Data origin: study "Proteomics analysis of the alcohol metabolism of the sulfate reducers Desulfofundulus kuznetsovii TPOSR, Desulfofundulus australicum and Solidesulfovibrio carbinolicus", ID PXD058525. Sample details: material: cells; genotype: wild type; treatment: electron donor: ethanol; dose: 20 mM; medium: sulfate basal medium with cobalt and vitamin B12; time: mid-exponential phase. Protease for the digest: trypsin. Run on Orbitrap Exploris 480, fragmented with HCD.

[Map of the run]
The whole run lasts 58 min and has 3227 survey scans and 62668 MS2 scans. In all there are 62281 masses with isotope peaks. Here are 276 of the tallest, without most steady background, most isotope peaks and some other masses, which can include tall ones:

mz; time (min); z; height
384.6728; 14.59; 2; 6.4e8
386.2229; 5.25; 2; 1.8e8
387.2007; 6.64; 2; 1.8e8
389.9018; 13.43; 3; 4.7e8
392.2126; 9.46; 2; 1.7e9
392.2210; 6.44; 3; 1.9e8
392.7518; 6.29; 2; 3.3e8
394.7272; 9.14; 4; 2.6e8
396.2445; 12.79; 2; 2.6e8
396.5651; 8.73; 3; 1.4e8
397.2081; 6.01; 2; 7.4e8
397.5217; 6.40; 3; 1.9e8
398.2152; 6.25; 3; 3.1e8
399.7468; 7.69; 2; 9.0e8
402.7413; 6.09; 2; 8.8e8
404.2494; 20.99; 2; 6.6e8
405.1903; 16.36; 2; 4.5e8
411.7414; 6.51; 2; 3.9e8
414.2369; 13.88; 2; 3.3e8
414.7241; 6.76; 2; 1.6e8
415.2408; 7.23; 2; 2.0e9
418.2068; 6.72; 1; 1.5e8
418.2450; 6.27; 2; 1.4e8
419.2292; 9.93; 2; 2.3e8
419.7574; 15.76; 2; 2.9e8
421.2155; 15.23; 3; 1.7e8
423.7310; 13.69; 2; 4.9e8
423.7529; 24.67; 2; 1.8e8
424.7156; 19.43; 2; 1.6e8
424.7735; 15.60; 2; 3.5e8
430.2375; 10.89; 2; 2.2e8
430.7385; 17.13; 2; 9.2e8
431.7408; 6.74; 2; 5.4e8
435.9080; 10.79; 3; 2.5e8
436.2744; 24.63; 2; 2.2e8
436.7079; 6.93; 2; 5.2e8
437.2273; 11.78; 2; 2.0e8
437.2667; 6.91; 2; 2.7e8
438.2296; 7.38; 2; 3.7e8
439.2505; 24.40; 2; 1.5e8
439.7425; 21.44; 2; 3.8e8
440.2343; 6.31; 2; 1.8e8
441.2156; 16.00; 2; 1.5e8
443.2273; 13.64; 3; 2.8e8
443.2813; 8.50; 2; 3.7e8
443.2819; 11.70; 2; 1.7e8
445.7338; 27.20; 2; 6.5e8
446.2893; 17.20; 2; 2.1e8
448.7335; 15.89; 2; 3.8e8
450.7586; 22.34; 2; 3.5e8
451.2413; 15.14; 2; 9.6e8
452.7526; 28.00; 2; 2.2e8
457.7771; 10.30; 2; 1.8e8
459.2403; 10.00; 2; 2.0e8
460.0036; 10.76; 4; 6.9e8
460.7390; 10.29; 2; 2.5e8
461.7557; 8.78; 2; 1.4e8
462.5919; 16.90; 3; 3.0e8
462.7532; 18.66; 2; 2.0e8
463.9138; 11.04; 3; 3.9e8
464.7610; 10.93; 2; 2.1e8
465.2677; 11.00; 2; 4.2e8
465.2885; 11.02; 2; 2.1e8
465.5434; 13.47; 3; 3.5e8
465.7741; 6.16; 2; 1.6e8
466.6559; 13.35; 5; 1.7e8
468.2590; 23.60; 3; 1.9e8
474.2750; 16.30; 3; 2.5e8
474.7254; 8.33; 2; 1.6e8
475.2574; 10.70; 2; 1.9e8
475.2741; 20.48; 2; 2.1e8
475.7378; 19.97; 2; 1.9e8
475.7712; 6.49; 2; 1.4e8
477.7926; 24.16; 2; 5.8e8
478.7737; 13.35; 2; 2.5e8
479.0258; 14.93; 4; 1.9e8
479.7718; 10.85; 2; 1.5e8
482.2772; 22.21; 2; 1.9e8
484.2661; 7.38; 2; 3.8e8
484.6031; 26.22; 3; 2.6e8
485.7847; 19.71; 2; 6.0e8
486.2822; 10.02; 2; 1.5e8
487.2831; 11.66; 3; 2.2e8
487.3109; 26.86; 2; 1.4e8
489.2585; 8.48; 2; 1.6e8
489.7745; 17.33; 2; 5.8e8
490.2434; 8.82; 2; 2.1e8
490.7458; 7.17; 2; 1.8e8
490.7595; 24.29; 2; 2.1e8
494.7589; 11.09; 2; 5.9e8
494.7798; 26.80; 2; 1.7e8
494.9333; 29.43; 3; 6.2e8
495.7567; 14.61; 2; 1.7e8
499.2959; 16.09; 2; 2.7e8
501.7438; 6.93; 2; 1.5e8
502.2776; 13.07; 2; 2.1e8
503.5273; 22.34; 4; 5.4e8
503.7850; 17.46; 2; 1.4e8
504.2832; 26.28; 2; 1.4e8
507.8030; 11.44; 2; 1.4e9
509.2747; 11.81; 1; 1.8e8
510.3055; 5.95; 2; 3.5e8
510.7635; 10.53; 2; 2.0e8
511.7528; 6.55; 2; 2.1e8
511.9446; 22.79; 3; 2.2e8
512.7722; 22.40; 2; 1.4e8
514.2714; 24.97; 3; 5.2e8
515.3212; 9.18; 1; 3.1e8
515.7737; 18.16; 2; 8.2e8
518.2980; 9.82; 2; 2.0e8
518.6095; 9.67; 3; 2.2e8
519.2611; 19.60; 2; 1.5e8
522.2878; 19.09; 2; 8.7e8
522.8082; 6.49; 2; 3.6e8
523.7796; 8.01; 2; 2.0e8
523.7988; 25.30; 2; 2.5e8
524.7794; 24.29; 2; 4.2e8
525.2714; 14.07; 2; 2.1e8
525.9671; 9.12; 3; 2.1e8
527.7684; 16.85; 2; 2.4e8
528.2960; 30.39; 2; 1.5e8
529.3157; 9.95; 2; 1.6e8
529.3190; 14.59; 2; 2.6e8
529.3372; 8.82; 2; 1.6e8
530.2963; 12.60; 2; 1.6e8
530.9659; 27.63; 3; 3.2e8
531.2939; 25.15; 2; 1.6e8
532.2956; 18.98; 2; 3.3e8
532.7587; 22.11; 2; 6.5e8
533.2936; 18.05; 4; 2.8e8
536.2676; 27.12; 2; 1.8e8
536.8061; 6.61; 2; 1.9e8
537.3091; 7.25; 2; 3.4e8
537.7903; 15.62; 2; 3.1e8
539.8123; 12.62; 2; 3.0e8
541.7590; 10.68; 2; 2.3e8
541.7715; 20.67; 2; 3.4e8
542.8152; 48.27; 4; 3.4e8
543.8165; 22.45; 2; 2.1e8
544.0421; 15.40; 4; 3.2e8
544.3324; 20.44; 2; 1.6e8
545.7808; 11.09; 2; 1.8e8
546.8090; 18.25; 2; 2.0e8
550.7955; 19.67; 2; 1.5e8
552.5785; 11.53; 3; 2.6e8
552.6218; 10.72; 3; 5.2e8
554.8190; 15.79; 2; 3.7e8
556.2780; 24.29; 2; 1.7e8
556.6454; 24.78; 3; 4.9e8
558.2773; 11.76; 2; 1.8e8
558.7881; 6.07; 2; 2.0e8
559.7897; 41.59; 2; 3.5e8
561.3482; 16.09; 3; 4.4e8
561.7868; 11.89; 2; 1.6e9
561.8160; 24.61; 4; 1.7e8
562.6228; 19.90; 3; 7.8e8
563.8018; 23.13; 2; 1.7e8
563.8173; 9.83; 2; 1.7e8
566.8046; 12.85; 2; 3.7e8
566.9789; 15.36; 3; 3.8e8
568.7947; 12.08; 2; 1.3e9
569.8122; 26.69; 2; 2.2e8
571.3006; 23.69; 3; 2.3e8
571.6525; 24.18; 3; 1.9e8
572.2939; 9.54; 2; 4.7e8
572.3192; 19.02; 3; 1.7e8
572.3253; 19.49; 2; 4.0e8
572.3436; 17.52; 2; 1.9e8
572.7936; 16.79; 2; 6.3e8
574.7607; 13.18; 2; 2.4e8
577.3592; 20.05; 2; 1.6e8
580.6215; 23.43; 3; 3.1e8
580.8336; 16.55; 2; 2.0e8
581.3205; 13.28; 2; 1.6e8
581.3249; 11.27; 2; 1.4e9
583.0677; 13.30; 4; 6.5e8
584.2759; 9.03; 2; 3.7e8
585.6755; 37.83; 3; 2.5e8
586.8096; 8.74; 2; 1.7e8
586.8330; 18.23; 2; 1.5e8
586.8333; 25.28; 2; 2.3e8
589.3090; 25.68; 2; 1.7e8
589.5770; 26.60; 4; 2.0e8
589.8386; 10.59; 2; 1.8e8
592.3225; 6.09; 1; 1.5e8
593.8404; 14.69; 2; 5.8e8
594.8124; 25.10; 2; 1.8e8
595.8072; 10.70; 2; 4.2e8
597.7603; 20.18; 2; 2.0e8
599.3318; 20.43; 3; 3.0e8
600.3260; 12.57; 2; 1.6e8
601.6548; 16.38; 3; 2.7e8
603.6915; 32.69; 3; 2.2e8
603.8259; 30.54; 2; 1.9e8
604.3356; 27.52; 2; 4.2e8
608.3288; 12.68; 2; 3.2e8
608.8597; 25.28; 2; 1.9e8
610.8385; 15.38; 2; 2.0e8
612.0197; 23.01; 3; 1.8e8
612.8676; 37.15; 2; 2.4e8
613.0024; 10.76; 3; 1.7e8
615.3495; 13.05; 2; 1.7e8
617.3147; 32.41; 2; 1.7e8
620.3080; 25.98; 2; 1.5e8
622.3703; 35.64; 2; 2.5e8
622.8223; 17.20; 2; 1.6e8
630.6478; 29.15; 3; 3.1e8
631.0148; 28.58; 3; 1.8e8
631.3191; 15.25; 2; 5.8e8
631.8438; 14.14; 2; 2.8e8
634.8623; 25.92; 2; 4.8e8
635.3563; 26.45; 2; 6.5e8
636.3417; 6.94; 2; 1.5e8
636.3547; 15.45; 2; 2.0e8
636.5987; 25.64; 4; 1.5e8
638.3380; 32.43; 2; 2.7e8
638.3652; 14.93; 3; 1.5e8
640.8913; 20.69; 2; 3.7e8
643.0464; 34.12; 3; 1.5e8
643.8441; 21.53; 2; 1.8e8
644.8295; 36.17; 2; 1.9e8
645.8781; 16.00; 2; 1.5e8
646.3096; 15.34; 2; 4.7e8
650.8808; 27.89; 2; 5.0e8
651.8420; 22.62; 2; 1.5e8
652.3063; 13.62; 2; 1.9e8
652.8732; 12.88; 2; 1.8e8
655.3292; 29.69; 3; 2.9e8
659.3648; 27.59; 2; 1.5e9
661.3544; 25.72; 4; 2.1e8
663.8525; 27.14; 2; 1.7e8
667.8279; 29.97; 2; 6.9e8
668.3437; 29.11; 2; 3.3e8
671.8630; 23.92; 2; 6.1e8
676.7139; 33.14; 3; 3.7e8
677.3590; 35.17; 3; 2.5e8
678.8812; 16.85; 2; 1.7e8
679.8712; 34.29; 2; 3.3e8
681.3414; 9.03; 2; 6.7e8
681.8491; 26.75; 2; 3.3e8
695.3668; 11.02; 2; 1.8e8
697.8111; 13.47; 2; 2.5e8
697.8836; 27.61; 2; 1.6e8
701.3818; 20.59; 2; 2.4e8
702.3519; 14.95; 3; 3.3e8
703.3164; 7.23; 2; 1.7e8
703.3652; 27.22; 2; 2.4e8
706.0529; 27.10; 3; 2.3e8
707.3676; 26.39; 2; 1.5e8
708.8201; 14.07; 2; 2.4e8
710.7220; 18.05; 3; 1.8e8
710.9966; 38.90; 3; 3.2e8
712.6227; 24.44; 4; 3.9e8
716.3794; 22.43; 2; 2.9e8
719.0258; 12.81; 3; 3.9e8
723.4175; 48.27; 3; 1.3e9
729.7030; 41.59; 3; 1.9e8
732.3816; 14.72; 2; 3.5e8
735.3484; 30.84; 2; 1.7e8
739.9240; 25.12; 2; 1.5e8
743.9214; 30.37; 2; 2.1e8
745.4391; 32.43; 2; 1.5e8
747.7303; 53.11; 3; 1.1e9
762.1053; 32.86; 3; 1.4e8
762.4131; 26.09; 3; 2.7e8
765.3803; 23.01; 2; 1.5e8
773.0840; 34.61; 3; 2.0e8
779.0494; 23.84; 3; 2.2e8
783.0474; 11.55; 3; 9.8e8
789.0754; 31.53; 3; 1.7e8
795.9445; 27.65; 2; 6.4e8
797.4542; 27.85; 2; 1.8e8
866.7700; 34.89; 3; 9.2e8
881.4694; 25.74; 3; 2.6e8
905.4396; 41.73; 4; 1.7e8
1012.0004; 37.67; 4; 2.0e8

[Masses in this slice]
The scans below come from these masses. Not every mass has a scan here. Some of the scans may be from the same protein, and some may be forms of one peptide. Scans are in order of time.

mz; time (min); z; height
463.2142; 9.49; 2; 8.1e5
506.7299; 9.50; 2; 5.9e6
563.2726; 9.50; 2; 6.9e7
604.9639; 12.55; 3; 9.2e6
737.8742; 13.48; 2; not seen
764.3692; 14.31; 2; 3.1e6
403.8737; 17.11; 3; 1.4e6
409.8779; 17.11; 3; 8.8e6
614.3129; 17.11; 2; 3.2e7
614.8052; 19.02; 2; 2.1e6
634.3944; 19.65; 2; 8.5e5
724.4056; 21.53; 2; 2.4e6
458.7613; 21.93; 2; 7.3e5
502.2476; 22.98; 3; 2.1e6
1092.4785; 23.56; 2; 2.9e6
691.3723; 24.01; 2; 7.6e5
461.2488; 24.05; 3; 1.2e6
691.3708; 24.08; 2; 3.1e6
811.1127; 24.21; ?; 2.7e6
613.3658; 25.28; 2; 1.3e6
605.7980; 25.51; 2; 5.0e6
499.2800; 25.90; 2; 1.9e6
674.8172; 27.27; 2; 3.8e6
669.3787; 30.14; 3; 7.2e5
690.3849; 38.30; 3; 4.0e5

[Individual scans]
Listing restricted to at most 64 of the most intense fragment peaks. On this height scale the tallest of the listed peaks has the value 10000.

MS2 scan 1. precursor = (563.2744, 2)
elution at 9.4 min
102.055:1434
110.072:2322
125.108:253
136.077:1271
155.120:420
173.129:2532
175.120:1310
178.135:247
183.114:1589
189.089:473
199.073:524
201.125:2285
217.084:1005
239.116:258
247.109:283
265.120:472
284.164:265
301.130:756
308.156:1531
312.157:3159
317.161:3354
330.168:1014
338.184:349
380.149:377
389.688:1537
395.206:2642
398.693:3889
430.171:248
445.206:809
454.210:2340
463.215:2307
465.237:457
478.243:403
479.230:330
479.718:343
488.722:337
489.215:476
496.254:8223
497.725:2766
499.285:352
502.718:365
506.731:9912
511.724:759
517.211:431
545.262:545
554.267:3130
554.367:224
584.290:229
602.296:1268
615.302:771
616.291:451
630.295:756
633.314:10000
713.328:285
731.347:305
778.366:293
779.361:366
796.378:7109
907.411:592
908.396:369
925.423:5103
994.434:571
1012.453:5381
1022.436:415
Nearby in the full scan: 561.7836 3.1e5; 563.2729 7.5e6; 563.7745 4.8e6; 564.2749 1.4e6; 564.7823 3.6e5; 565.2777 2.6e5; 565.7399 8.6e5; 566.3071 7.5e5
Peak identities: 102.06 (imm. E); 110.07 (imm. H); 136.08 (imm. Y); 173.13 (a2); 175.12 (y1); 183.11 (b2-H2O); 189.09 (int(SE-CO)); 199.07 (int(SE-H2O)); 201.13 (b2); 217.08 (int(SE)); 239.12 (int(HT)); 301.13 (int(YH)); 308.16 (y5-H2O(2+)); 312.16 (b3-H2O); 317.16 (y5(2+)); 330.17 (b3); 338.18 (y2); 380.15 (int(SEY)); 389.69 (y6-H2O(2+)); 395.21 (y3); 398.69 (y6(2+)); 454.21 (y7-H2O(2+)); 463.22 (y7(2+)); 478.24 (y4-H2O); 479.23 (y4-NH3); 496.25 (y4); 497.73 (y8-H2O(2+)); 506.73 (y8(2+)); 517.21 (int(SEYH)); 554.27 (precursor-H2O(2+)); 602.30 (a5); 615.30 (y5-H2O); 616.29 (y5-NH3); 630.30 (b5); 633.31 (y5); 713.33 (b6-H2O); 731.35 (b6); 778.37 (y6-H2O); 796.38 (y6); 907.41 (y7-H2O); 908.40 (y7-NH3); 925.42 (y7); 1012.45 (y8)
Candidate sequences:
1. LSEYHTGYR (99%)
From: Glycosyl transferase family 2 (C3Y92_01680, A0A4P6HLS6, Solidesulfovibrio carbinolicus)

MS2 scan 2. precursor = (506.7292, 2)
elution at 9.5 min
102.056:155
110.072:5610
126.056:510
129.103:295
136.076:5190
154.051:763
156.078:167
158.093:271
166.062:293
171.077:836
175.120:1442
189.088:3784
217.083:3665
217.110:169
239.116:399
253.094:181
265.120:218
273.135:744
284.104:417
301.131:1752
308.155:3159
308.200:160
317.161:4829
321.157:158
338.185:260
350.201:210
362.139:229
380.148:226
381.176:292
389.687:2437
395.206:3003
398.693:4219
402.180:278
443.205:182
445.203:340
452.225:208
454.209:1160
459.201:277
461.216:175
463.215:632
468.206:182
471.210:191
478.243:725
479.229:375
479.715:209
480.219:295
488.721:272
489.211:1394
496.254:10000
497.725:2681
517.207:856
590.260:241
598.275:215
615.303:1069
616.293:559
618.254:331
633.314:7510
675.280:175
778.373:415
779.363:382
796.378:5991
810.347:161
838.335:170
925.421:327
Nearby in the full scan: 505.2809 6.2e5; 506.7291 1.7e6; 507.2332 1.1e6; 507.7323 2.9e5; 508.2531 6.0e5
Compared with scan 1, the neutral mass is about 113.09 Da lighter. The two peak together, so the shorter may have broken off the longer in the ion source. Shared peaks include that scan's y3, y4, y5, y5(2+), y6, y6(2+), y7 and y7(2+). Shifted by that mass: scan 1's b3 to 217.08 (b2 here), b5 to 517.21 (b4 here), b6 to 618.25 (b5 here).
Peak identities: 102.06 (imm. E); 110.07 (imm. H); 136.08 (imm. Y); 158.09 (y1-NH3); 175.12 (y1); 189.09 (a2); 217.08 (b2); 239.12 (int(HT)); 273.14 (int(YH-CO)); 301.13 (int(YH)); 308.16 (y5-H2O(2+)); 317.16 (y5(2+)); 321.16 (y2-NH3); 338.19 (y2); 362.14 (b3-H2O); 380.15 (b3); 389.69 (y6-H2O(2+)); 395.21 (y3); 398.69 (y6(2+)); 402.18 (int(YHT)); 454.21 (y7-H2O(2+)); 459.20 (int(YHTG)); 463.22 (y7(2+)); 478.24 (y4-H2O); 479.23 (y4-NH3); 489.21 (a4); 496.25 (y4); 497.73 (precursor-H2O(2+)); 517.21 (b4); 590.26 (a5); 615.30 (y5-H2O); 616.29 (y5-NH3); 618.25 (b5); 633.31 (y5); 675.28 (b6); 778.37 (y6-H2O); 796.38 (y6); 810.35 (a7); 838.34 (b7); 925.42 (y7)
Candidate sequences:
1. SEYHTGYR (99%)
From: Glycosyl transferase family 2 (C3Y92_01680, A0A4P6HLS6, Solidesulfovibrio carbinolicus)

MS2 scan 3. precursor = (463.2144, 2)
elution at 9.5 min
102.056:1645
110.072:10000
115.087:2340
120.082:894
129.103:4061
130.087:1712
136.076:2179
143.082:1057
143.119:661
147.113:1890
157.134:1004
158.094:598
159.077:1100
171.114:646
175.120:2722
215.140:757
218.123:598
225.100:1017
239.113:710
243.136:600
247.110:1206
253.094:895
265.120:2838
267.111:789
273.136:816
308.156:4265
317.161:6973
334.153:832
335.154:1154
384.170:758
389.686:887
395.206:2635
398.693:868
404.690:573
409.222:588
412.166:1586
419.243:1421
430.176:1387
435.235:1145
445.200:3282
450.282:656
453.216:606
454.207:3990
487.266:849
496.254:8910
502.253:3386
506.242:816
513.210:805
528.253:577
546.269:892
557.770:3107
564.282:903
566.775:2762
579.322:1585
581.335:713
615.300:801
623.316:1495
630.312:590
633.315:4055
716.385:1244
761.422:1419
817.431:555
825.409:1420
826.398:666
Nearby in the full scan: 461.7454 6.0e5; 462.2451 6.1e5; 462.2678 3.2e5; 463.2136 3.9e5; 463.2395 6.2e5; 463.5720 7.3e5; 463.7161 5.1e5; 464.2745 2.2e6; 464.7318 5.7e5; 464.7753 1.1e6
Against scan 2, this peptide measures about 87.03 Da lighter. The two peak together, so the shorter may have broken off the longer in the ion source. Shared peaks include scan 2's y1, y3, y4, y5, y5(2+) and y6(2+). Shifted by that mass: that scan's b4 to 430.18 (b3 here).
Peak identities: 102.06 (a1); 110.07 (imm. H); 136.08 (imm. Y); 158.09 (y1-NH3); 159.08 (int(TG)); 175.12 (y1); 265.12 (a2); 308.16 (y5-H2O(2+)); 317.16 (y5(2+)); 389.69 (y6-H2O(2+)); 395.21 (y3); 398.69 (y6(2+)); 412.17 (b3-H2O); 430.18 (b3); 454.21 (precursor-H2O(2+)); 496.25 (y4); 513.21 (b4-H2O); 615.30 (y5-H2O); 633.32 (y5)
Candidate sequences:
1. EYHTGYR (99%)
From: Glycosyl transferase family 2 (C3Y92_01680, A0A4P6HLS6, Solidesulfovibrio carbinolicus)

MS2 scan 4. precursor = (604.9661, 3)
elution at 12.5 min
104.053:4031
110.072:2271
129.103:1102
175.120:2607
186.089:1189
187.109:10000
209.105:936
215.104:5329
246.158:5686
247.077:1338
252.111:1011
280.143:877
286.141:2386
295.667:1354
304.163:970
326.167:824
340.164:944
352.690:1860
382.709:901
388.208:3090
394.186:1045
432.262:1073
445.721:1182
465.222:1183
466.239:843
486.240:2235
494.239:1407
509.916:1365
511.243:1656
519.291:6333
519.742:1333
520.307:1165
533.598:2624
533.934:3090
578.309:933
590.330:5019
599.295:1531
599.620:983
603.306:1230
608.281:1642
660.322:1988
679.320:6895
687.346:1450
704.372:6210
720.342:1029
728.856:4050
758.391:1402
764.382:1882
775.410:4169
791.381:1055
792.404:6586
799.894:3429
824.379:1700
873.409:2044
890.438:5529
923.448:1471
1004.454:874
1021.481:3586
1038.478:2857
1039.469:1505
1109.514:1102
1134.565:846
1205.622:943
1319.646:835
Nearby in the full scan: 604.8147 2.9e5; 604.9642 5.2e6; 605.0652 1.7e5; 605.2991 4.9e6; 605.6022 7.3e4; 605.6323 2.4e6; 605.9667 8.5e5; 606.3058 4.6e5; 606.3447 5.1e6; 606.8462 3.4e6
Peak identities: 104.05 (imm. M); 110.07 (imm. H); 175.12 (y1); 186.09 (int(NA)); 187.11 (a2); 209.11 (int(AH)); 215.10 (b2); 247.08 (int(MD)); 252.11 (int(HN)); 280.14 (int(AAH)); 286.14 (b3); 295.67 (y5(2+)); 304.16 (y2); 340.16 (b7(2+)); 352.69 (y6(2+)); 388.21 (y7(2+)); 394.19 (int(AAHN)); 432.26 (y3); 445.72 (y8(2+)); 494.24 (b5); 509.92 (y14(3+)); 511.24 (y9(2+)); 519.29 (y4); 519.74 (b10(2+)); 533.60 (y15(3+)); 533.93 (y15(3+) isotope); 590.33 (y5); 603.31 (y11(2+)); 608.28 (b6); 660.32 (y12(2+)); 679.32 (b7); 687.35 (y6-NH3); 704.37 (y6); 720.34 (y13-NH3(2+)); 728.86 (y13(2+)); 758.39 (y7-NH3); 764.38 (y14(2+)); 775.41 (y7); 791.38 (y15-NH3(2+)); 792.40 (b8); 799.89 (y15(2+)); 873.41 (y8-NH3); 890.44 (y8); 923.45 (b9); 1004.45 (y9-NH3); 1021.48 (y9); 1038.48 (b10); 1109.51 (b11); 1134.57 (y10); 1319.65 (y12)
Candidate sequences:
1. DVAAHNALMDANASKER (99%)
From: Spermidine synthase (C3Y92_11250, A0A4P6HMC1, Solidesulfovibrio carbinolicus)

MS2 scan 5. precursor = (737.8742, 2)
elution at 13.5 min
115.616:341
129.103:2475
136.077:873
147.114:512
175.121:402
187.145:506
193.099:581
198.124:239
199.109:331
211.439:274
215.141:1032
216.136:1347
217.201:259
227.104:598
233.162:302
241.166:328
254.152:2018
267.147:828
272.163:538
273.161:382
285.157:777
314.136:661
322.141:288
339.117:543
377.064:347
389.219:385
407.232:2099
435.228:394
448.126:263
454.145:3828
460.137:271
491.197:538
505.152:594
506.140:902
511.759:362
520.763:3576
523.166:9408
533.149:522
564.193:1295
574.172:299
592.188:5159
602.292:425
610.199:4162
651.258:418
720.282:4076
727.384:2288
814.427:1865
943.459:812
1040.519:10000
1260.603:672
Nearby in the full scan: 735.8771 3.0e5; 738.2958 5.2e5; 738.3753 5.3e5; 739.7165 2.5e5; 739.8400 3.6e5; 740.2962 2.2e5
Peak identities: 136.08 (imm. Y); 175.12 (y1); 187.15 (a2); 215.14 (b2); 254.15 (b3-H2O); 272.16 (b3); 314.14 (int(PES)); 322.14 (int(TGY)); 407.23 (a4); 435.23 (b4); 511.76 (y9-H2O(2+)); 520.76 (y9(2+)); 602.29 (y10(2+)); 727.38 (y6); 814.43 (y7); 943.46 (y8); 1040.52 (y9); 1260.60 (y11)
Candidate sequences:
1. LTGYPESPQAQQR (99%)
From: Spermidine synthase (C3Y92_11250, A0A4P6HMC1, Solidesulfovibrio carbinolicus)

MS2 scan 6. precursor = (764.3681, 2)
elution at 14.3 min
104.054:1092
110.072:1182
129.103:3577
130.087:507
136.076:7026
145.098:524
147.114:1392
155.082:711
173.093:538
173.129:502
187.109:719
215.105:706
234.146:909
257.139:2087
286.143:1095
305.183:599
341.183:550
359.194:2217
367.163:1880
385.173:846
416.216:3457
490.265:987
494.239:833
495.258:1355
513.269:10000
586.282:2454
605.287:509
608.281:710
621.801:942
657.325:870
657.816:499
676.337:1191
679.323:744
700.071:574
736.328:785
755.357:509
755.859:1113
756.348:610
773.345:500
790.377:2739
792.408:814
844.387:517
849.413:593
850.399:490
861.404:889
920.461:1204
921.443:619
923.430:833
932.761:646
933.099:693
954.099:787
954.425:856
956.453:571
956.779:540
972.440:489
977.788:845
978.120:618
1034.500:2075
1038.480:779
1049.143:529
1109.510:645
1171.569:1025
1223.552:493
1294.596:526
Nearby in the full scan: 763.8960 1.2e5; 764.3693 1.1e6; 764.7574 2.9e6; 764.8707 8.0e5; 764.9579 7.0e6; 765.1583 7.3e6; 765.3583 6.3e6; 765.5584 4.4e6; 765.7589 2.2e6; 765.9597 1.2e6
Relative to scan 4, the neutral mass is about 285.15 Da lighter. Recurring here: scan 4's b3, b5, b6, b7, b8, b9, b10 and b11. Moved by the same mass: scan 4's y5 to 305.18 (y3 here), y7 to 490.27 (y5 here), y8 to 605.29 (y6 here), y9 to 736.33 (y7 here), y10 to 849.41 (y8 here).
Peak identities: 104.05 (imm. M); 110.07 (imm. H); 129.10 (y1-H2O); 130.09 (y1-NH3); 147.11 (y1); 187.11 (a2); 215.11 (b2); 234.15 (y2); 286.14 (b3); 305.18 (y3); 490.27 (y5); 494.24 (b5); 586.28 (y11(2+)); 605.29 (y6); 608.28 (b6); 621.80 (y12(2+)); 657.33 (y13(2+)); 679.32 (b7); 736.33 (y7); 755.36 (precursor-H2O(2+)); 755.86 (precursor-NH3(2+)); 792.41 (b8); 849.41 (y8); 920.46 (y9); 923.43 (b9); 1034.50 (y10); 1038.48 (b10); 1109.51 (b11); 1171.57 (y11); 1223.55 (b12); 1294.60 (b13)
Candidate sequences:
1. DVAAHNALMDANASK (99%)
From: Spermidine synthase (C3Y92_11250, A0A4P6HMC1, Solidesulfovibrio carbinolicus)

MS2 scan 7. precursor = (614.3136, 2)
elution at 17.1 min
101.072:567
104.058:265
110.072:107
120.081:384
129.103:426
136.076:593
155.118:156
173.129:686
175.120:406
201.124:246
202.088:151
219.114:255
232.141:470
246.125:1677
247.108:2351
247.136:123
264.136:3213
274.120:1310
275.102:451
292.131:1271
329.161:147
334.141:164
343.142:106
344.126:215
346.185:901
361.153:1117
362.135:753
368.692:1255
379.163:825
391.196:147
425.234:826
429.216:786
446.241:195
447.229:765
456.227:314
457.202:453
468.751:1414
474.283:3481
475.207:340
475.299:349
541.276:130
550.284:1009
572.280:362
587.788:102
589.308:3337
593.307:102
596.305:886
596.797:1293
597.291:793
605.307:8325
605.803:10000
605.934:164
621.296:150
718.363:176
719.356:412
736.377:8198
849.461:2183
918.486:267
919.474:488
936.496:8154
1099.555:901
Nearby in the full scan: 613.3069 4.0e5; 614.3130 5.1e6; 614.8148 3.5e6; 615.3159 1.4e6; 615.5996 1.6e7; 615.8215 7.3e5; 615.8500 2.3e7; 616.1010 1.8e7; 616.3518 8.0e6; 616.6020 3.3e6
Peak identities: 101.07 (a1); 120.08 (imm. F); 136.08 (imm. Y); 173.13 (int(SI-CO)); 175.12 (y1); 201.12 (int(SI)); 232.14 (y2); 264.14 (a2); 274.12 (b2-H2O); 275.10 (b2-NH3); 292.13 (b2); 329.16 (y3-NH3); 346.19 (y3); 361.15 (b3-H2O); 362.14 (b3-NH3); 368.69 (y6(2+)); 379.16 (b3); 391.20 (int(FDK)); 425.23 (y7(2+)); 468.75 (y8(2+)); 474.28 (y4); 541.28 (y9-H2O(2+)); 550.28 (y9(2+)); 572.28 (y5-NH3); 589.31 (y5); 605.31 (precursor-H2O(2+)); 605.80 (precursor-NH3(2+)); 718.36 (y6-H2O); 719.36 (y6-NH3); 736.38 (y6); 849.46 (y7); 918.49 (y8-H2O); 919.47 (y8-NH3); 936.50 (y8); 1099.56 (y9)
Candidate sequences:
1. QYSIFDKNGR (99%)
From: Glycosyl transferase family 2 (C3Y92_01680, A0A4P6HLS6, Solidesulfovibrio carbinolicus)

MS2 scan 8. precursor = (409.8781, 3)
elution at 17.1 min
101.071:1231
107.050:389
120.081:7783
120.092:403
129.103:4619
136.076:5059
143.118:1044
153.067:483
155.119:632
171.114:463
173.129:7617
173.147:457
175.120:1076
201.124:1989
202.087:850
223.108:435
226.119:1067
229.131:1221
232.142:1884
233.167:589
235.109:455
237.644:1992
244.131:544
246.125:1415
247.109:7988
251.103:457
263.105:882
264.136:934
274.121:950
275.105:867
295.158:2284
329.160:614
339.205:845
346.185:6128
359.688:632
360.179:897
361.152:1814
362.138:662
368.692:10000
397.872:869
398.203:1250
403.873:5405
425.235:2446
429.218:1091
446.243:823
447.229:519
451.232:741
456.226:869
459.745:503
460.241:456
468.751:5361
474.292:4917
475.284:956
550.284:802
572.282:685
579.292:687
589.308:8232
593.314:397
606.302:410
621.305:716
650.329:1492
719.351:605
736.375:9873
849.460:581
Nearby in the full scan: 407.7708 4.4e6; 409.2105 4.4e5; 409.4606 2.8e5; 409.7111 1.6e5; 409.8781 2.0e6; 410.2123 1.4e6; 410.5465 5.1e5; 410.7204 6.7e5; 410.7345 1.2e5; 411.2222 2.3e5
The same neutral mass as scan 7, in a different charge state and at about the same time. Recurring here: that scan's y3, y5, y6, y6(2+), y7, y7(2+), y8(2+) and y9(2+).
Peak identities: 101.07 (a1); 120.08 (imm. F); 136.08 (imm. Y); 173.13 (int(SI-CO)); 175.12 (y1); 201.12 (int(SI)); 223.11 (int(YS-CO)); 229.13 (y4-NH3(2+)); 232.14 (y2); 235.11 (int(FD-CO)); 237.64 (y4(2+)); 244.13 (int(DK)); 251.10 (int(YS)); 263.11 (int(FD)); 264.14 (a2); 274.12 (b2-H2O); 275.11 (b2-NH3); 295.16 (y5(2+)); 329.16 (y3-NH3); 346.19 (y3); 359.69 (y6-H2O(2+)); 360.18 (y6-NH3(2+)); 361.15 (b3-H2O); 362.14 (b3-NH3); 368.69 (y6(2+)); 403.87 (precursor-H2O(3+)); 425.24 (y7(2+)); 459.75 (y8-H2O(2+)); 460.24 (y8-NH3(2+)); 468.75 (y8(2+)); 550.28 (y9(2+)); 572.28 (y5-NH3); 589.31 (y5); 621.31 (b5-H2O); 719.35 (y6-NH3); 736.38 (y6); 849.46 (y7)
Candidate sequences:
1. QYSIFDKNGR (99%)
From: Glycosyl transferase family 2 (C3Y92_01680, A0A4P6HLS6, Solidesulfovibrio carbinolicus)

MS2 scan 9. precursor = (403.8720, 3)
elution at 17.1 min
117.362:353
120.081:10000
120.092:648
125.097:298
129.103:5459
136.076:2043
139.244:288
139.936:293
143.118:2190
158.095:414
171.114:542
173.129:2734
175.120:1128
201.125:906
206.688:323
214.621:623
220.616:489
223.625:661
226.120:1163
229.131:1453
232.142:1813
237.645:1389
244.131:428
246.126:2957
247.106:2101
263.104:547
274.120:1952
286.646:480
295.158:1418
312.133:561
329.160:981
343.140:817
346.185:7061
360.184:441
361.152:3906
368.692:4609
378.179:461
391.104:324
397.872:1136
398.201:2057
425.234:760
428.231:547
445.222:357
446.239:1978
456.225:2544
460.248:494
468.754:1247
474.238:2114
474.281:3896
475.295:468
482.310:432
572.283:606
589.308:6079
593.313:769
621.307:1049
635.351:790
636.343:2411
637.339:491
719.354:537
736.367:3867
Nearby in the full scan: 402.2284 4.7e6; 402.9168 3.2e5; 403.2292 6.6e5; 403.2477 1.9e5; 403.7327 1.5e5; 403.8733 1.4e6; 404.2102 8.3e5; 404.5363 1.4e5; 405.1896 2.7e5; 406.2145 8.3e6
Compared with scan 8, this peptide measures about 18.02 Da lighter. Shared peaks include that scan's y1, y2, y3, y4(2+), y5, y5(2+), y6(2+) and y7(2+).
Peak identities: 120.08 (imm. F); 136.08 (imm. Y); 158.10 (y1-NH3); 175.12 (y1); 229.13 (y4-NH3(2+)); 232.14 (y2); 237.65 (y4(2+)); 244.13 (int(DK)); 263.10 (int(FD)); 274.12 (b2-H2O); 286.65 (y5-NH3(2+)); 295.16 (y5(2+)); 329.16 (y3-NH3); 343.14 (b3-H2O); 346.19 (y3); 361.15 (b3); 368.69 (y6(2+)); 397.87 (precursor-H2O(3+)); 398.20 (precursor-NH3(3+)); 425.23 (y7(2+)); 446.24 (a4); 456.23 (b4-H2O); 474.24 (b4); 474.28 (y4); 572.28 (y5-NH3); 589.31 (y5); 593.31 (a5); 621.31 (b5); 719.35 (y6-NH3)
Candidate sequences:
1. QYS(-18.01)IFDKNGR (65%)
From: Glycosyl transferase family 2 (C3Y92_01680, A0A4P6HLS6, Solidesulfovibrio carbinolicus), if the peptide is right

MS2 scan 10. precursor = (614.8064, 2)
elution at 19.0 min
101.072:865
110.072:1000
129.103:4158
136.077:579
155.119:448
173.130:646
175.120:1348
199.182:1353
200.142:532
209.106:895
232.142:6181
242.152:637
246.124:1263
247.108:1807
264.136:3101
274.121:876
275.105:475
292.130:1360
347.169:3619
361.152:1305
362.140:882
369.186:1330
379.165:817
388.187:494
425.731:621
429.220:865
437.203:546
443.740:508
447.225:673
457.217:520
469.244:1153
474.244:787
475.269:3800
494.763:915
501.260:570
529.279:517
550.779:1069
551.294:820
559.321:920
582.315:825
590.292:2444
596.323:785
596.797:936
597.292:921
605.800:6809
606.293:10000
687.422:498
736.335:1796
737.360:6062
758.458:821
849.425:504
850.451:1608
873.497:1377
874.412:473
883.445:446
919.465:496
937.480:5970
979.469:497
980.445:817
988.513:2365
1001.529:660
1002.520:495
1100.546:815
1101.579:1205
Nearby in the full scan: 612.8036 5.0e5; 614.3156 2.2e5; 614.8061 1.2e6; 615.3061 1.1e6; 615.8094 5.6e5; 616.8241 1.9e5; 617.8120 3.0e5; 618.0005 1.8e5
Relative to scan 7, the neutral mass is about 0.99 Da heavier. Recurring here: scan 7's b2, b3, y1 and y2. Shifted by that mass, divided by the ion's charge: scan 7's y3 to 347.17, y4 to 475.27, y5 to 590.29, y6 to 737.36, y6(2+) to 369.19.
Peak identities: 101.07 (a1); 136.08 (imm. Y); 175.12 (y1); 232.14 (y2); 264.14 (a2); 274.12 (b2-H2O); 275.11 (b2-NH3); 292.13 (b2); 347.17 (y3); 361.15 (b3-H2O); 362.14 (b3-NH3); 369.19 (y6(2+)); 379.17 (b3); 425.73 (y7(2+)); 469.24 (y8(2+)); 474.24 (b4-H2O); 475.27 (y4); 550.78 (y9(2+)); 590.29 (y5); 605.80 (precursor-H2O(2+)); 606.29 (precursor-NH3(2+)); 736.34 (b6-H2O); 737.36 (y6); 850.45 (y7); 919.47 (y8-H2O); 937.48 (y8); 979.47 (b8-H2O); 980.45 (b8-NH3); 1100.55 (y9)
Candidate sequences:
1. QYSIFDKN(+0.98)GR (99%)
From: Glycosyl transferase family 2 (C3Y92_01680, A0A4P6HLS6, Solidesulfovibrio carbinolicus)

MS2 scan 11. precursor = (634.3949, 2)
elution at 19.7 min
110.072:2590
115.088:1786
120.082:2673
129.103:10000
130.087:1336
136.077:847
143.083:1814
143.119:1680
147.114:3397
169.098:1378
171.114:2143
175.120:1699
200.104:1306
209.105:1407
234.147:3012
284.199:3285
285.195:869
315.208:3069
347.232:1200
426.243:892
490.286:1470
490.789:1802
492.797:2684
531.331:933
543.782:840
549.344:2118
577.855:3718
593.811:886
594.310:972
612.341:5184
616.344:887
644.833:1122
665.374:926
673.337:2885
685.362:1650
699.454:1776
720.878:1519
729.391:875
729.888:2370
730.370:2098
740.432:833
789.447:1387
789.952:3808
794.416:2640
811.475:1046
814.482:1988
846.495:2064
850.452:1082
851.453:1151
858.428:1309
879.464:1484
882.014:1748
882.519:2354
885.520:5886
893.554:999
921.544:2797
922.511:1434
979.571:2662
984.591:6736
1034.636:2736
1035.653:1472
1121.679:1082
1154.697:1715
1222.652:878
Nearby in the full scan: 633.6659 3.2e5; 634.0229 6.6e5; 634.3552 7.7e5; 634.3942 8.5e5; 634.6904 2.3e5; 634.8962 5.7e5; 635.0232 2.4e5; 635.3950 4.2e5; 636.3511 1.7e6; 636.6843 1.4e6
Peak identities: 129.10 (y1-H2O); 130.09 (y1-NH3); 143.12 (a2); 147.11 (y1); 171.11 (b2); 234.15 (y2); 284.20 (b3); 347.23 (y3); 492.80 (y9(2+)); 549.34 (y10(2+)); 577.86 (y11(2+)); 699.45 (y6); 814.48 (y7); 885.52 (y8); 921.54 (b9); 984.59 (y9); 1034.64 (b10); 1121.68 (b11); 1154.70 (y11)
Candidate sequences:
1. LGIVADRPVLSK (99%)
From: Adenine DNA glycosylase (mutY, A0A4P6I2U1, Solidesulfovibrio carbinolicus)
Probable co-eluting peptide: KFLAAFGDAPAAKPAEPAK (3+), giving 315.21 (y3); 531.33 (b5); 612.34 (y6); 740.43 (y7); 811.48 (y8); 850.45 (b8); 979.57 (y10); 1222.65 (y13)

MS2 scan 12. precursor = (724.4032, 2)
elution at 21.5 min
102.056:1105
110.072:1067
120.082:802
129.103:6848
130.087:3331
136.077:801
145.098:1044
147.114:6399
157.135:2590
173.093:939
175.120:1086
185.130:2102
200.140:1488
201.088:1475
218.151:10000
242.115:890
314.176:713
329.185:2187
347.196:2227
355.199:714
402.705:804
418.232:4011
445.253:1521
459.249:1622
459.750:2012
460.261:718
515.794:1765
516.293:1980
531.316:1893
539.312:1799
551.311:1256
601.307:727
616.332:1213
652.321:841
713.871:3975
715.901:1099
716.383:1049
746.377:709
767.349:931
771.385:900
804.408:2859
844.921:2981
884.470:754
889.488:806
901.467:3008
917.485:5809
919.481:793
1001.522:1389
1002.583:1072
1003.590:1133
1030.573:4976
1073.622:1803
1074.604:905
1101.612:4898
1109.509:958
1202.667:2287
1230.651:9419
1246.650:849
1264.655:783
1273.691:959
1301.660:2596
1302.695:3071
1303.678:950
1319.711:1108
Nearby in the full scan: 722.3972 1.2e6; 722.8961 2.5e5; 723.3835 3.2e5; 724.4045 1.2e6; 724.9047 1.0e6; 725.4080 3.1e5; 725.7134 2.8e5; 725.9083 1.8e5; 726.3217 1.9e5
Peak identities: 102.06 (imm. E); 129.10 (y1-H2O); 130.09 (y1-NH3); 136.08 (imm. Y); 147.11 (y1); 157.14 (a2); 173.09 (int(AE-CO)); 185.13 (b2); 200.14 (y2-H2O); 201.09 (int(AE)); 218.15 (y2); 314.18 (int(LAE)); 329.19 (y3-H2O); 347.20 (y3); 402.71 (b7(2+)); 418.23 (y4); 459.25 (b8(2+)); 515.79 (b9(2+)); 516.29 (b9(2+) isotope); 531.32 (y5); 539.31 (y9(2+)); 551.31 (b10(2+)); 715.90 (precursor-NH3(2+)); 804.41 (b7); 917.49 (b8); 1002.58 (a9); 1003.59 (a9 isotope); 1030.57 (b9); 1073.62 (a10); 1101.61 (b10); 1202.67 (a11); 1230.65 (b11); 1246.65 (y11-NH3)
Candidate sequences:
1. ALADRNYLLAEAK (99%)
From: Spermidine synthase (C3Y92_11250, A0A4P6HMC1, Solidesulfovibrio carbinolicus)

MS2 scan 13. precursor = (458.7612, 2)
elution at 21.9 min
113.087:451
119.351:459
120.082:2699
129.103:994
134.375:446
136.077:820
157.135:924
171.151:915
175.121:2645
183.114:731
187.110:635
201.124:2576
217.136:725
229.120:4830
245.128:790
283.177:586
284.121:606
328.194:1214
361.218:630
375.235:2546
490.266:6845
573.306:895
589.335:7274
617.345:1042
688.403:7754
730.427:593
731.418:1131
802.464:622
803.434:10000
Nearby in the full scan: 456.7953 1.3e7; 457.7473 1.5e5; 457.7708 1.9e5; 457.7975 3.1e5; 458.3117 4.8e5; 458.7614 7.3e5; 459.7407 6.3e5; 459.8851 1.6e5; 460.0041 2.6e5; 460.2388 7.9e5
Peak identities: 175.12 (y1); 201.12 (a2); 229.12 (b2); 245.13 (y2-NH3); 375.24 (y3); 490.27 (y4); 589.34 (y5); 688.40 (y6); 803.43 (y7)
Candidate sequences:
1. IDVVDISR (99%)
From: Spermidine synthase (C3Y92_11250, A0A4P6HMC1, Solidesulfovibrio carbinolicus)

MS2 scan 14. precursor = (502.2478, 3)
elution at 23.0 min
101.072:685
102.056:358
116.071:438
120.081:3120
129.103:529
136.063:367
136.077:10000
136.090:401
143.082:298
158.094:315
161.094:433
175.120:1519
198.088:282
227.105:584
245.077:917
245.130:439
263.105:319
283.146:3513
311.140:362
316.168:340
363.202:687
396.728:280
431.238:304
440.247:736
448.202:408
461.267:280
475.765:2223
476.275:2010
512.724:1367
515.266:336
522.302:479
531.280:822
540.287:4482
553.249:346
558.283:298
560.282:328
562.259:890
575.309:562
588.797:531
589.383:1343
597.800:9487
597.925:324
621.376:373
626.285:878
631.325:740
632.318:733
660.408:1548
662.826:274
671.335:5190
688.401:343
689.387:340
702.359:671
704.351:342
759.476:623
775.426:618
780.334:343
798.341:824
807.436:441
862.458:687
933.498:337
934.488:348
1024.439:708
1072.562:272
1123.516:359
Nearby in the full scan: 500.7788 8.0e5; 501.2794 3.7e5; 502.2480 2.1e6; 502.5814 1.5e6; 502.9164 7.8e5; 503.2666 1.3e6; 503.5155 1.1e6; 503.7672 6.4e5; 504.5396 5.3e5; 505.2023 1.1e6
Peak identities: 102.06 (imm. E); 120.08 (imm. F); 136.08 (imm. Y); 158.09 (y1-NH3); 175.12 (y1); 245.08 (int(DE)); 263.11 (int(FD)); 283.15 (a2); 311.14 (b2); 396.73 (y6(2+)); 431.24 (y7-H2O(2+)); 440.25 (y7(2+)); 461.27 (y3-NH3); 475.77 (y8(2+)); 531.28 (y9-H2O(2+)); 540.29 (y9(2+)); 575.31 (y4-NH3); 588.80 (y10-H2O(2+)); 597.80 (y10(2+)); 662.83 (y11-NH3(2+)); 671.34 (y11(2+)); 775.43 (y6-NH3); 862.46 (y7-NH3); 933.50 (y8-NH3)
Candidate sequences:
1. YFDEASSINFRR (99%)
From: Glycosyl transferase family 2 (C3Y92_01680, A0A4P6HLS6, Solidesulfovibrio carbinolicus)

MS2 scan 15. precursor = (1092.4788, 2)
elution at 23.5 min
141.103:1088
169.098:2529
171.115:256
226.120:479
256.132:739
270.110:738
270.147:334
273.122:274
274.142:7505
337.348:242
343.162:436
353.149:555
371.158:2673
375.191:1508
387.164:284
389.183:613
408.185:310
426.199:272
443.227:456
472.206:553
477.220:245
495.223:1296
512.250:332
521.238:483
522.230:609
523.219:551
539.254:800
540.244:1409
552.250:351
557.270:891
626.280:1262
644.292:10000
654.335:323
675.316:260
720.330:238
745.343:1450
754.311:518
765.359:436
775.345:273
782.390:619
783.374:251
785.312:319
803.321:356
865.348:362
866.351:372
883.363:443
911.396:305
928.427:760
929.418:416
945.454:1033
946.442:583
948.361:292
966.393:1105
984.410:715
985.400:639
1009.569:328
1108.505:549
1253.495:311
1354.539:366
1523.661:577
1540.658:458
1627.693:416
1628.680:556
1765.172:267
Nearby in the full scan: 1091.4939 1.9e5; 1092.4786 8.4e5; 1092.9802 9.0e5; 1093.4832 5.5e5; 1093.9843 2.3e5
Peak identities: 141.10 (int(PA-CO)); 169.10 (int(PA)); 171.12 (b2); 226.12 (int(PQ)); 256.13 (y3-H2O); 270.11 (int(PGD)); 270.15 (int(TPA)); 273.12 (int(SNA)); 274.14 (y3); 371.16 (int(TPGD)); 375.19 (y4); 387.16 (int(SNAN)); 389.18 (int(PQY)); 426.20 (b5-NH3); 443.23 (b5); 472.21 (y5-H2O); 539.25 (b6-H2O); 540.24 (b6-NH3); 552.25 (int(PQYY)); 557.27 (b6); 626.28 (y7-H2O); 644.29 (y7); 654.34 (b7); 745.34 (y8); 754.31 (int(PQYYSD)); 765.36 (b8-NH3); 782.39 (b8); 928.43 (b9-NH3); 945.45 (b9); 1108.51 (b10); 1523.66 (b14-NH3); 1540.66 (b14); 1627.69 (y15)
Candidate sequences:
1. GLSNANPQYYSDETPGDTPAS (99%)
From: Glycosyl transferase family 2 (C3Y92_01680, A0A4P6HLS6, Solidesulfovibrio carbinolicus)

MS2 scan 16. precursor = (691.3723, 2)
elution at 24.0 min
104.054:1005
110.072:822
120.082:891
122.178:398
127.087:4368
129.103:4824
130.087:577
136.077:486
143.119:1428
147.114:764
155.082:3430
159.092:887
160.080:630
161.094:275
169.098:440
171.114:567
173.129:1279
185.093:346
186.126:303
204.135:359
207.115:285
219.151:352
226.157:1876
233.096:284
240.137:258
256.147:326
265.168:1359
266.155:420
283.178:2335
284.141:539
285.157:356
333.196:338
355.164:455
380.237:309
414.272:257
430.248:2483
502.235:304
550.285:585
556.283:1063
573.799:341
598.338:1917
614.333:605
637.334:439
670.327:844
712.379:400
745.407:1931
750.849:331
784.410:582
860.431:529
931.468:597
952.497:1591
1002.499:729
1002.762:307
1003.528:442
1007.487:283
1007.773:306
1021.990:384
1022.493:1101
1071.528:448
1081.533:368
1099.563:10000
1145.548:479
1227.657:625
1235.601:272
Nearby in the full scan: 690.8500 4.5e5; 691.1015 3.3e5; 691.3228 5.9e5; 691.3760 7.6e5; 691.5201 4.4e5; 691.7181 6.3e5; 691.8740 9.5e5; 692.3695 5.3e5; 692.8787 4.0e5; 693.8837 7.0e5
Peak identities: 120.08 (imm. F); 127.09 (a2); 129.10 (y1-H2O); 130.09 (y1-NH3); 147.11 (y1); 155.08 (b2); 159.09 (imm. W); 169.10 (int(PA)); 226.16 (int(PK)); 240.14 (int(PAA)); 256.15 (int(PW-CO)); 265.17 (b3-H2O); 266.16 (b3-NH3); 283.18 (b3); 284.14 (int(PW)); 333.20 (y2); 355.16 (int(PAAD)); 380.24 (b4); 430.25 (y3); 502.24 (int(PAADF)); 550.29 (y10(2+)); 598.34 (y5); 614.33 (y11(2+)); 637.33 (b7); 745.41 (y6); 784.41 (b8); 860.43 (y7); 931.47 (y8); 952.50 (b10); 1002.50 (y9); 1099.56 (y10); 1227.66 (y11)
Candidate sequences:
1. GPKPAADFPAPWK (99%)
From: Spermidine synthase (C3Y92_11250, A0A4P6HMC1, Solidesulfovibrio carbinolicus)

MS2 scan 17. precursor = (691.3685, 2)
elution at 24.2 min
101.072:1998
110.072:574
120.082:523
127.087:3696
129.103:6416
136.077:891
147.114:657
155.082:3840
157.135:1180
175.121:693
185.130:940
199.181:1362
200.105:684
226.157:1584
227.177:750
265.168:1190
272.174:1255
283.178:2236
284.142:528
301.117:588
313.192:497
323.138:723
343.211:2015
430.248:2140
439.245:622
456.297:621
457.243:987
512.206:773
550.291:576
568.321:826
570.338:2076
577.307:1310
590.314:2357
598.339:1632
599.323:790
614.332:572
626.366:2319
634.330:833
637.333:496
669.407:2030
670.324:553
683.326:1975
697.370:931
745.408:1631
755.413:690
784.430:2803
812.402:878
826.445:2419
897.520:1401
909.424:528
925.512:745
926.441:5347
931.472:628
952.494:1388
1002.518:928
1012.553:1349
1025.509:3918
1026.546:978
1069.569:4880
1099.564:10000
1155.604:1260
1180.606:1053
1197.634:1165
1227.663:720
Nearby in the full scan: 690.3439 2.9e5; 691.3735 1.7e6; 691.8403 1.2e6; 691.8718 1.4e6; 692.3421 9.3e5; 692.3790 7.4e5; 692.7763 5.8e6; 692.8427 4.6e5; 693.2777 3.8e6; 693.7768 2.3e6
The same precursor as scan 16 and at about the same time. Recurring here: scan 16's y5, y6, y8, y9, y10, y10(2+), y11 and y11(2+).
Peak identities: 120.08 (imm. F); 127.09 (a2); 129.10 (y1-H2O); 147.11 (y1); 155.08 (b2); 265.17 (b3-H2O); 283.18 (b3); 430.25 (y3); 550.29 (y10(2+)); 598.34 (y5); 614.33 (y11(2+)); 637.33 (b7); 745.41 (y6); 931.47 (y8); 952.49 (b10); 1002.52 (y9); 1099.56 (y10); 1227.66 (y11)
Candidate sequences:
1. GPKPAADFPAPWK (99%)
From: Spermidine synthase (C3Y92_11250, A0A4P6HMC1, Solidesulfovibrio carbinolicus)
Probable co-eluting peptide: LAQGDLDVNIAPR (2+), giving 175.12 (y1); 185.13 (b2); 272.17 (y2); 343.21 (y3); 456.30 (y4); 570.34 (y5); 669.41 (y6); 897.52 (y8); 1012.55 (y9); 1069.57 (y10); 1197.63 (y11)

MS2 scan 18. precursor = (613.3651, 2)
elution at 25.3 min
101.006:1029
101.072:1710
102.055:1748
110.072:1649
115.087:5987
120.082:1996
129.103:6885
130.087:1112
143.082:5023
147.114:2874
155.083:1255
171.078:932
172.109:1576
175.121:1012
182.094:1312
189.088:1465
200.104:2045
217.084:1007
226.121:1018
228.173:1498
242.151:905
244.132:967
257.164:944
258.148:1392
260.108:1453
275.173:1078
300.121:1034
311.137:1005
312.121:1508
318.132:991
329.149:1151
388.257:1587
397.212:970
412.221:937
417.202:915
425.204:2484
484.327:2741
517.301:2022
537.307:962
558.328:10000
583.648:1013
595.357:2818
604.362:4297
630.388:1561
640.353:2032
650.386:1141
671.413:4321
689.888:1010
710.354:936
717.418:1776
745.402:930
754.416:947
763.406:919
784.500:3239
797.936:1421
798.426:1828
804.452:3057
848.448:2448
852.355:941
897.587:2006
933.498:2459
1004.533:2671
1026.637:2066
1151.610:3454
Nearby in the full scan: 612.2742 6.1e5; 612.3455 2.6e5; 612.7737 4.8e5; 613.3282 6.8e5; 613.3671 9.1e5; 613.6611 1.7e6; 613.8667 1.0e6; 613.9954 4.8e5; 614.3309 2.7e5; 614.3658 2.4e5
Peak identities: 101.07 (a1); 102.06 (imm. E); 129.10 (y1-H2O); 130.09 (y1-NH3); 147.11 (y1); 172.11 (a2); 182.09 (b2-H2O); 200.10 (b2); 228.17 (y2-H2O); 311.14 (b3-H2O); 312.12 (b3-NH3); 329.15 (b3); 412.22 (int(PQSV)); 425.20 (b4-NH3); 537.31 (b5-H2O); 558.33 (y5); 604.36 (precursor-H2O(2+)); 650.39 (b6-H2O); 671.41 (y6); 784.50 (y7); 897.59 (y8); 1026.64 (y9)
Candidate sequences:
1. QAELLLPQSVK (99%)
From: Spermidine synthase (C3Y92_11250, A0A4P6HMC1, Solidesulfovibrio carbinolicus)
Probable co-eluting peptide: AATSEVKFAESSLELQK (3+), giving 143.08 (b2); 244.13 (b3); 275.17 (y2); 388.26 (y3); 517.30 (y4); 630.39 (y5); 717.42 (y6); 804.45 (y7); 933.50 (y8); 1004.53 (y9); 1151.61 (y10)

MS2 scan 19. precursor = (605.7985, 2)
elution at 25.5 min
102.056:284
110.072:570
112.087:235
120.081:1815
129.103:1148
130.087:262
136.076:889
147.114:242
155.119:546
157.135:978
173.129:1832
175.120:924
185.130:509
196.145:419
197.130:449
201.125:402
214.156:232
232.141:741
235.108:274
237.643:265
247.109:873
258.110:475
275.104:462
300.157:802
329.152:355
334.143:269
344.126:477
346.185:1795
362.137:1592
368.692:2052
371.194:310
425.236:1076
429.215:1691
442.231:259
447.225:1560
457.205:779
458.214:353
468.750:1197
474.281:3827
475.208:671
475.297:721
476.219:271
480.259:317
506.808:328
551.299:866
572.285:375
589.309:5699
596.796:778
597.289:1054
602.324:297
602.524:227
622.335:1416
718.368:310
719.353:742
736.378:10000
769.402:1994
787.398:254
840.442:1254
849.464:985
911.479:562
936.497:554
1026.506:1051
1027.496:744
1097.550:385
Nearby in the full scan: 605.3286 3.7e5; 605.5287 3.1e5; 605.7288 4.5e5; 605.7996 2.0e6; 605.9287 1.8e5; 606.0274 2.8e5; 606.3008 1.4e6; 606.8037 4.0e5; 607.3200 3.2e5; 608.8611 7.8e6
Against scan 8, the neutral mass is about 17.03 Da lighter. Recurring here: that scan's y2, y3, y5, y6, y6(2+), y7, y7(2+) and y8(2+).
Peak identities: 112.09 (imm. R-NH3); 120.08 (imm. F); 136.08 (imm. Y); 173.13 (int(SI-CO)); 175.12 (y1); 201.13 (int(SI)); 232.14 (y2); 247.11 (a2); 275.10 (b2); 334.14 (a3); 344.13 (b3-H2O); 346.19 (y3); 362.14 (b3); 368.69 (y6(2+)); 425.24 (y7(2+)); 468.75 (y8(2+)); 474.28 (y4); 572.29 (y5-NH3); 589.31 (y5); 596.80 (precursor-H2O(2+)); 597.29 (precursor-NH3(2+)); 718.37 (y6-H2O); 719.35 (y6-NH3); 736.38 (y6); 849.46 (y7); 936.50 (y8)
Candidate sequences:
1. (-17.03)-QYSIFDKNGR (99%)
From: Glycosyl transferase family 2 (C3Y92_01680, A0A4P6HLS6, Solidesulfovibrio carbinolicus)

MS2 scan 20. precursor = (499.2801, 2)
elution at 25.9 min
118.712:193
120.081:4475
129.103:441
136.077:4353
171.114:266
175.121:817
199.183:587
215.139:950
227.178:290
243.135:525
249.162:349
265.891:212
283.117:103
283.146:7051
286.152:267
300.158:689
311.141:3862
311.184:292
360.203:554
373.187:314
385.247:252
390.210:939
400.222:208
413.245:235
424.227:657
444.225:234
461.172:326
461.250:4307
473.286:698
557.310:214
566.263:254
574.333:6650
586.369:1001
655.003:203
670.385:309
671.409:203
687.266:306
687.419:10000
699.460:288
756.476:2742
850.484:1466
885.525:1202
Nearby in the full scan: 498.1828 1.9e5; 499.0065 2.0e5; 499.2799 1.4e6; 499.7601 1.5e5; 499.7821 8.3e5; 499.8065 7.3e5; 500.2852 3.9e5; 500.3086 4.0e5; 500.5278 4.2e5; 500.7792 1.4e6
Peak identities: 120.08 (imm. F); 136.08 (imm. Y); 175.12 (y1); 199.18 (int(LL-CO)); 227.18 (int(LL)); 283.15 (a2); 286.15 (y2-NH3); 311.14 (b2); 373.19 (y3-NH3); 385.25 (int(LLAS)); 390.21 (y3); 400.22 (int(LASQ)); 424.23 (b3); 444.23 (y4-NH3); 461.25 (y4); 557.31 (y5-NH3); 574.33 (y5); 670.39 (y6-NH3); 687.42 (y6); 850.48 (y7)
Candidate sequences:
1. FYLLASQR (99%)
From: Spermidine synthase (C3Y92_11250, A0A4P6HMC1, Solidesulfovibrio carbinolicus)
Probable co-eluting peptide: IEGLLLGQR (2+), giving 243.14 (b2); 300.16 (b3); 360.20 (y3); 413.25 (b4); 473.29 (y4); 586.37 (y5); 699.46 (y6); 756.48 (y7); 885.53 (y8)

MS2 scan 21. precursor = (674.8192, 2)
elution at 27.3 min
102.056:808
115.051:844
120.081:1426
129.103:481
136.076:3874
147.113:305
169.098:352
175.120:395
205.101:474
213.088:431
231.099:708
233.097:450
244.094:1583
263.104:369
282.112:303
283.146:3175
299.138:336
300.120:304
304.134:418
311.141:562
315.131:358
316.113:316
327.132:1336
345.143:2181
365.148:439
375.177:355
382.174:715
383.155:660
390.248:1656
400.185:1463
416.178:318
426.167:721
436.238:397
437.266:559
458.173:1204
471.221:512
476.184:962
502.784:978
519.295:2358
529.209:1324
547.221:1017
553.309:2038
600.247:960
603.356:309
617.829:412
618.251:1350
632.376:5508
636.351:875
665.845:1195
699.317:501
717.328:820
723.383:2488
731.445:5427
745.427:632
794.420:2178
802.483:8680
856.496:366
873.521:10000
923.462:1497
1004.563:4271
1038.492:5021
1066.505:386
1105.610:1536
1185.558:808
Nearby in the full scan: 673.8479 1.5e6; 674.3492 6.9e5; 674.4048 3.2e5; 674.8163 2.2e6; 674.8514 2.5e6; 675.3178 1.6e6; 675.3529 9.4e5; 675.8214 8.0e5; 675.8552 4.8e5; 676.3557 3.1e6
Peak identities: 102.06 (imm. E); 120.08 (imm. F); 136.08 (imm. Y); 175.12 (y1); 283.15 (a2); 311.14 (b2); 316.11 (int(DEA)); 426.17 (b3); 636.35 (y5); 723.38 (y6); 794.42 (y7); 923.46 (y8); 1038.49 (y9); 1185.56 (y10)
Candidate sequences:
1. YFDEASSINFR (99%)
From: Glycosyl transferase family 2 (C3Y92_01680, A0A4P6HLS6, Solidesulfovibrio carbinolicus)

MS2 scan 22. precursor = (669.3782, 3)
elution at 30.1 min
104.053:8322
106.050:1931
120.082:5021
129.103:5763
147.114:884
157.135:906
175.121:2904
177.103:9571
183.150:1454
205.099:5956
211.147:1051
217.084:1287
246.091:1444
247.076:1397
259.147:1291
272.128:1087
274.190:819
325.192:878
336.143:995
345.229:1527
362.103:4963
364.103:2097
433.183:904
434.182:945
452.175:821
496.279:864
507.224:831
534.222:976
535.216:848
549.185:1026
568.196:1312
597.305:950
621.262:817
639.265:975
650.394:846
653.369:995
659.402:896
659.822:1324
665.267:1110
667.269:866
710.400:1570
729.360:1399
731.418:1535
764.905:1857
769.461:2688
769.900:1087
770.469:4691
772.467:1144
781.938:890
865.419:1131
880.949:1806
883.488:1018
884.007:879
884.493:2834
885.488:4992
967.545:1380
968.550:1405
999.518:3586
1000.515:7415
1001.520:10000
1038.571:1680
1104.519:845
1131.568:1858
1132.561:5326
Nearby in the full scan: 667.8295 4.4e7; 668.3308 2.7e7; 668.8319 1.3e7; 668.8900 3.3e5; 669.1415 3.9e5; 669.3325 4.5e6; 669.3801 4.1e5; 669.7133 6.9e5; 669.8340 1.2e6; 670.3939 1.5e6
Peak identities: 175.12 (y1); 597.31 (y5); 710.40 (y6); 731.42 (y14(2+)); 781.94 (y15(2+)); 967.55 (y9); 968.55 (b9); 1038.57 (y10)
Candidate sequences:
1. SKDITPLNVATGVLIHDGR (70%)
From: Adenine DNA glycosylase (mutY, A0A4P6I2U1, Solidesulfovibrio carbinolicus), if the peptide is right
Probable co-eluting peptide: GFMDDVPVEAVR (2+), giving 205.10 (b2); 274.19 (y2); 336.14 (b3); 345.23 (y3); 665.27 (b6); 769.46 (y7); 884.49 (y8); 999.52 (y9)

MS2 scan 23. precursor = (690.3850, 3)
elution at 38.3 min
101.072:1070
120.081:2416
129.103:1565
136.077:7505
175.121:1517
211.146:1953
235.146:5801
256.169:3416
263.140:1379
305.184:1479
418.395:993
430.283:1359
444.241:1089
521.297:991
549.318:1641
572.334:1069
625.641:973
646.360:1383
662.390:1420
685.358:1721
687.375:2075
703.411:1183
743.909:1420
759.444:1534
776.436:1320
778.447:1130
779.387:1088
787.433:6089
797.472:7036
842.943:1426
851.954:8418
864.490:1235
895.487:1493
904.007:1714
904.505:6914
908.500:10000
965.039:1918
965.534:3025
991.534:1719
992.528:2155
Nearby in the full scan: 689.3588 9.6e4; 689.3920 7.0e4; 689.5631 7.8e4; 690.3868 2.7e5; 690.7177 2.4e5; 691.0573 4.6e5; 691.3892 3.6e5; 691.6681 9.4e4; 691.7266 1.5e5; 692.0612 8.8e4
Peak identities: 101.07 (imm. Q); 120.08 (imm. F); 129.10 (y1-H2O); 136.08 (imm. Y); 235.15 (a2); 263.14 (b2); 305.18 (y3); 444.24 (y8-NH3(2+)); 549.32 (y5); 662.39 (y6); 776.44 (y7); 864.49 (b7); 895.49 (y16-NH3(2+)); 904.01 (y16(2+)); 904.51 (y8); 965.53 (b8); 991.53 (y9)
Candidate sequences:
1. YVANRFLTLSQNLLMSAK (90%)
From: Glycosyl transferase family 2 (C3Y92_01680, A0A4P6HLS6, Solidesulfovibrio carbinolicus)

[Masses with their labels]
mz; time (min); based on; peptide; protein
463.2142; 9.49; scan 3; EYHTGYR; Glycosyl transferase family 2 (A0A4P6HLS6)
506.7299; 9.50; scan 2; SEYHTGYR; Glycosyl transferase family 2 (A0A4P6HLS6)
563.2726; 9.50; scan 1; LSEYHTGYR; Glycosyl transferase family 2 (A0A4P6HLS6)
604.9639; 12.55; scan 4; DVAAHNALMDANASKER; Spermidine synthase (A0A4P6HMC1)
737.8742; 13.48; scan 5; LTGYPESPQAQQR; Spermidine synthase (A0A4P6HMC1)
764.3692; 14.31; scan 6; DVAAHNALMDANASK; Spermidine synthase (A0A4P6HMC1)
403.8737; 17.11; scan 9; QYS(-18.01)IFDKNGR (uncertain); Glycosyl transferase family 2 (A0A4P6HLS6), if the peptide is right
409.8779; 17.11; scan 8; QYSIFDKNGR; Glycosyl transferase family 2 (A0A4P6HLS6)
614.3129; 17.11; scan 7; QYSIFDKNGR; Glycosyl transferase family 2 (A0A4P6HLS6)
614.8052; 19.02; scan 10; QYSIFDKN(+0.98)GR; Glycosyl transferase family 2 (A0A4P6HLS6)
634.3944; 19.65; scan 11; LGIVADRPVLSK; mutY
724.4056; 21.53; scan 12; ALADRNYLLAEAK; Spermidine synthase (A0A4P6HMC1)
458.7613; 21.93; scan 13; IDVVDISR; Spermidine synthase (A0A4P6HMC1)
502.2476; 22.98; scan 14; YFDEASSINFRR; Glycosyl transferase family 2 (A0A4P6HLS6)
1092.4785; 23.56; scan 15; GLSNANPQYYSDETPGDTPAS; Glycosyl transferase family 2 (A0A4P6HLS6)
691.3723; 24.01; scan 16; GPKPAADFPAPWK; Spermidine synthase (A0A4P6HMC1)
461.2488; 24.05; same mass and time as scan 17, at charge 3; GPKPAADFPAPWK; Spermidine synthase (A0A4P6HMC1)
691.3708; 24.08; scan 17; GPKPAADFPAPWK; Spermidine synthase (A0A4P6HMC1)
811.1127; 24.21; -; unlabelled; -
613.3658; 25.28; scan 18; QAELLLPQSVK; Spermidine synthase (A0A4P6HMC1)
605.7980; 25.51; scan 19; (-17.03)-QYSIFDKNGR; Glycosyl transferase family 2 (A0A4P6HLS6)
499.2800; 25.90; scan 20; FYLLASQR; Spermidine synthase (A0A4P6HMC1)
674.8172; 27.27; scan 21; YFDEASSINFR; Glycosyl transferase family 2 (A0A4P6HLS6)
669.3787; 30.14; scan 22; SKDITPLNVATGVLIHDGR (uncertain); mutY, if the peptide is right
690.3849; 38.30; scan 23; YVANRFLTLSQNLLMSAK; Glycosyl transferase family 2 (A0A4P6HLS6)

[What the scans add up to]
- Scans 1, 2, 3, 7, 8, 10, 14, 15, 19, 21 and 23: 8 peptides of Glycosyl transferase family 2 (C3Y92_01680, A0A4P6HLS6, Solidesulfovibrio carbinolicus). These scans cover residues 134-160, 205-216 and 240-270 of its 270 residues. Scan 9 may belong here too.
- Scans 4, 5, 6, 12, 13, 16, 17, 18 and 20: 8 peptides of Spermidine synthase (C3Y92_11250, A0A4P6HMC1, Solidesulfovibrio carbinolicus). These scans cover residues 564-571, 603-610, 697-709, 757-786, 792-802 and 881-893 of its 957 residues.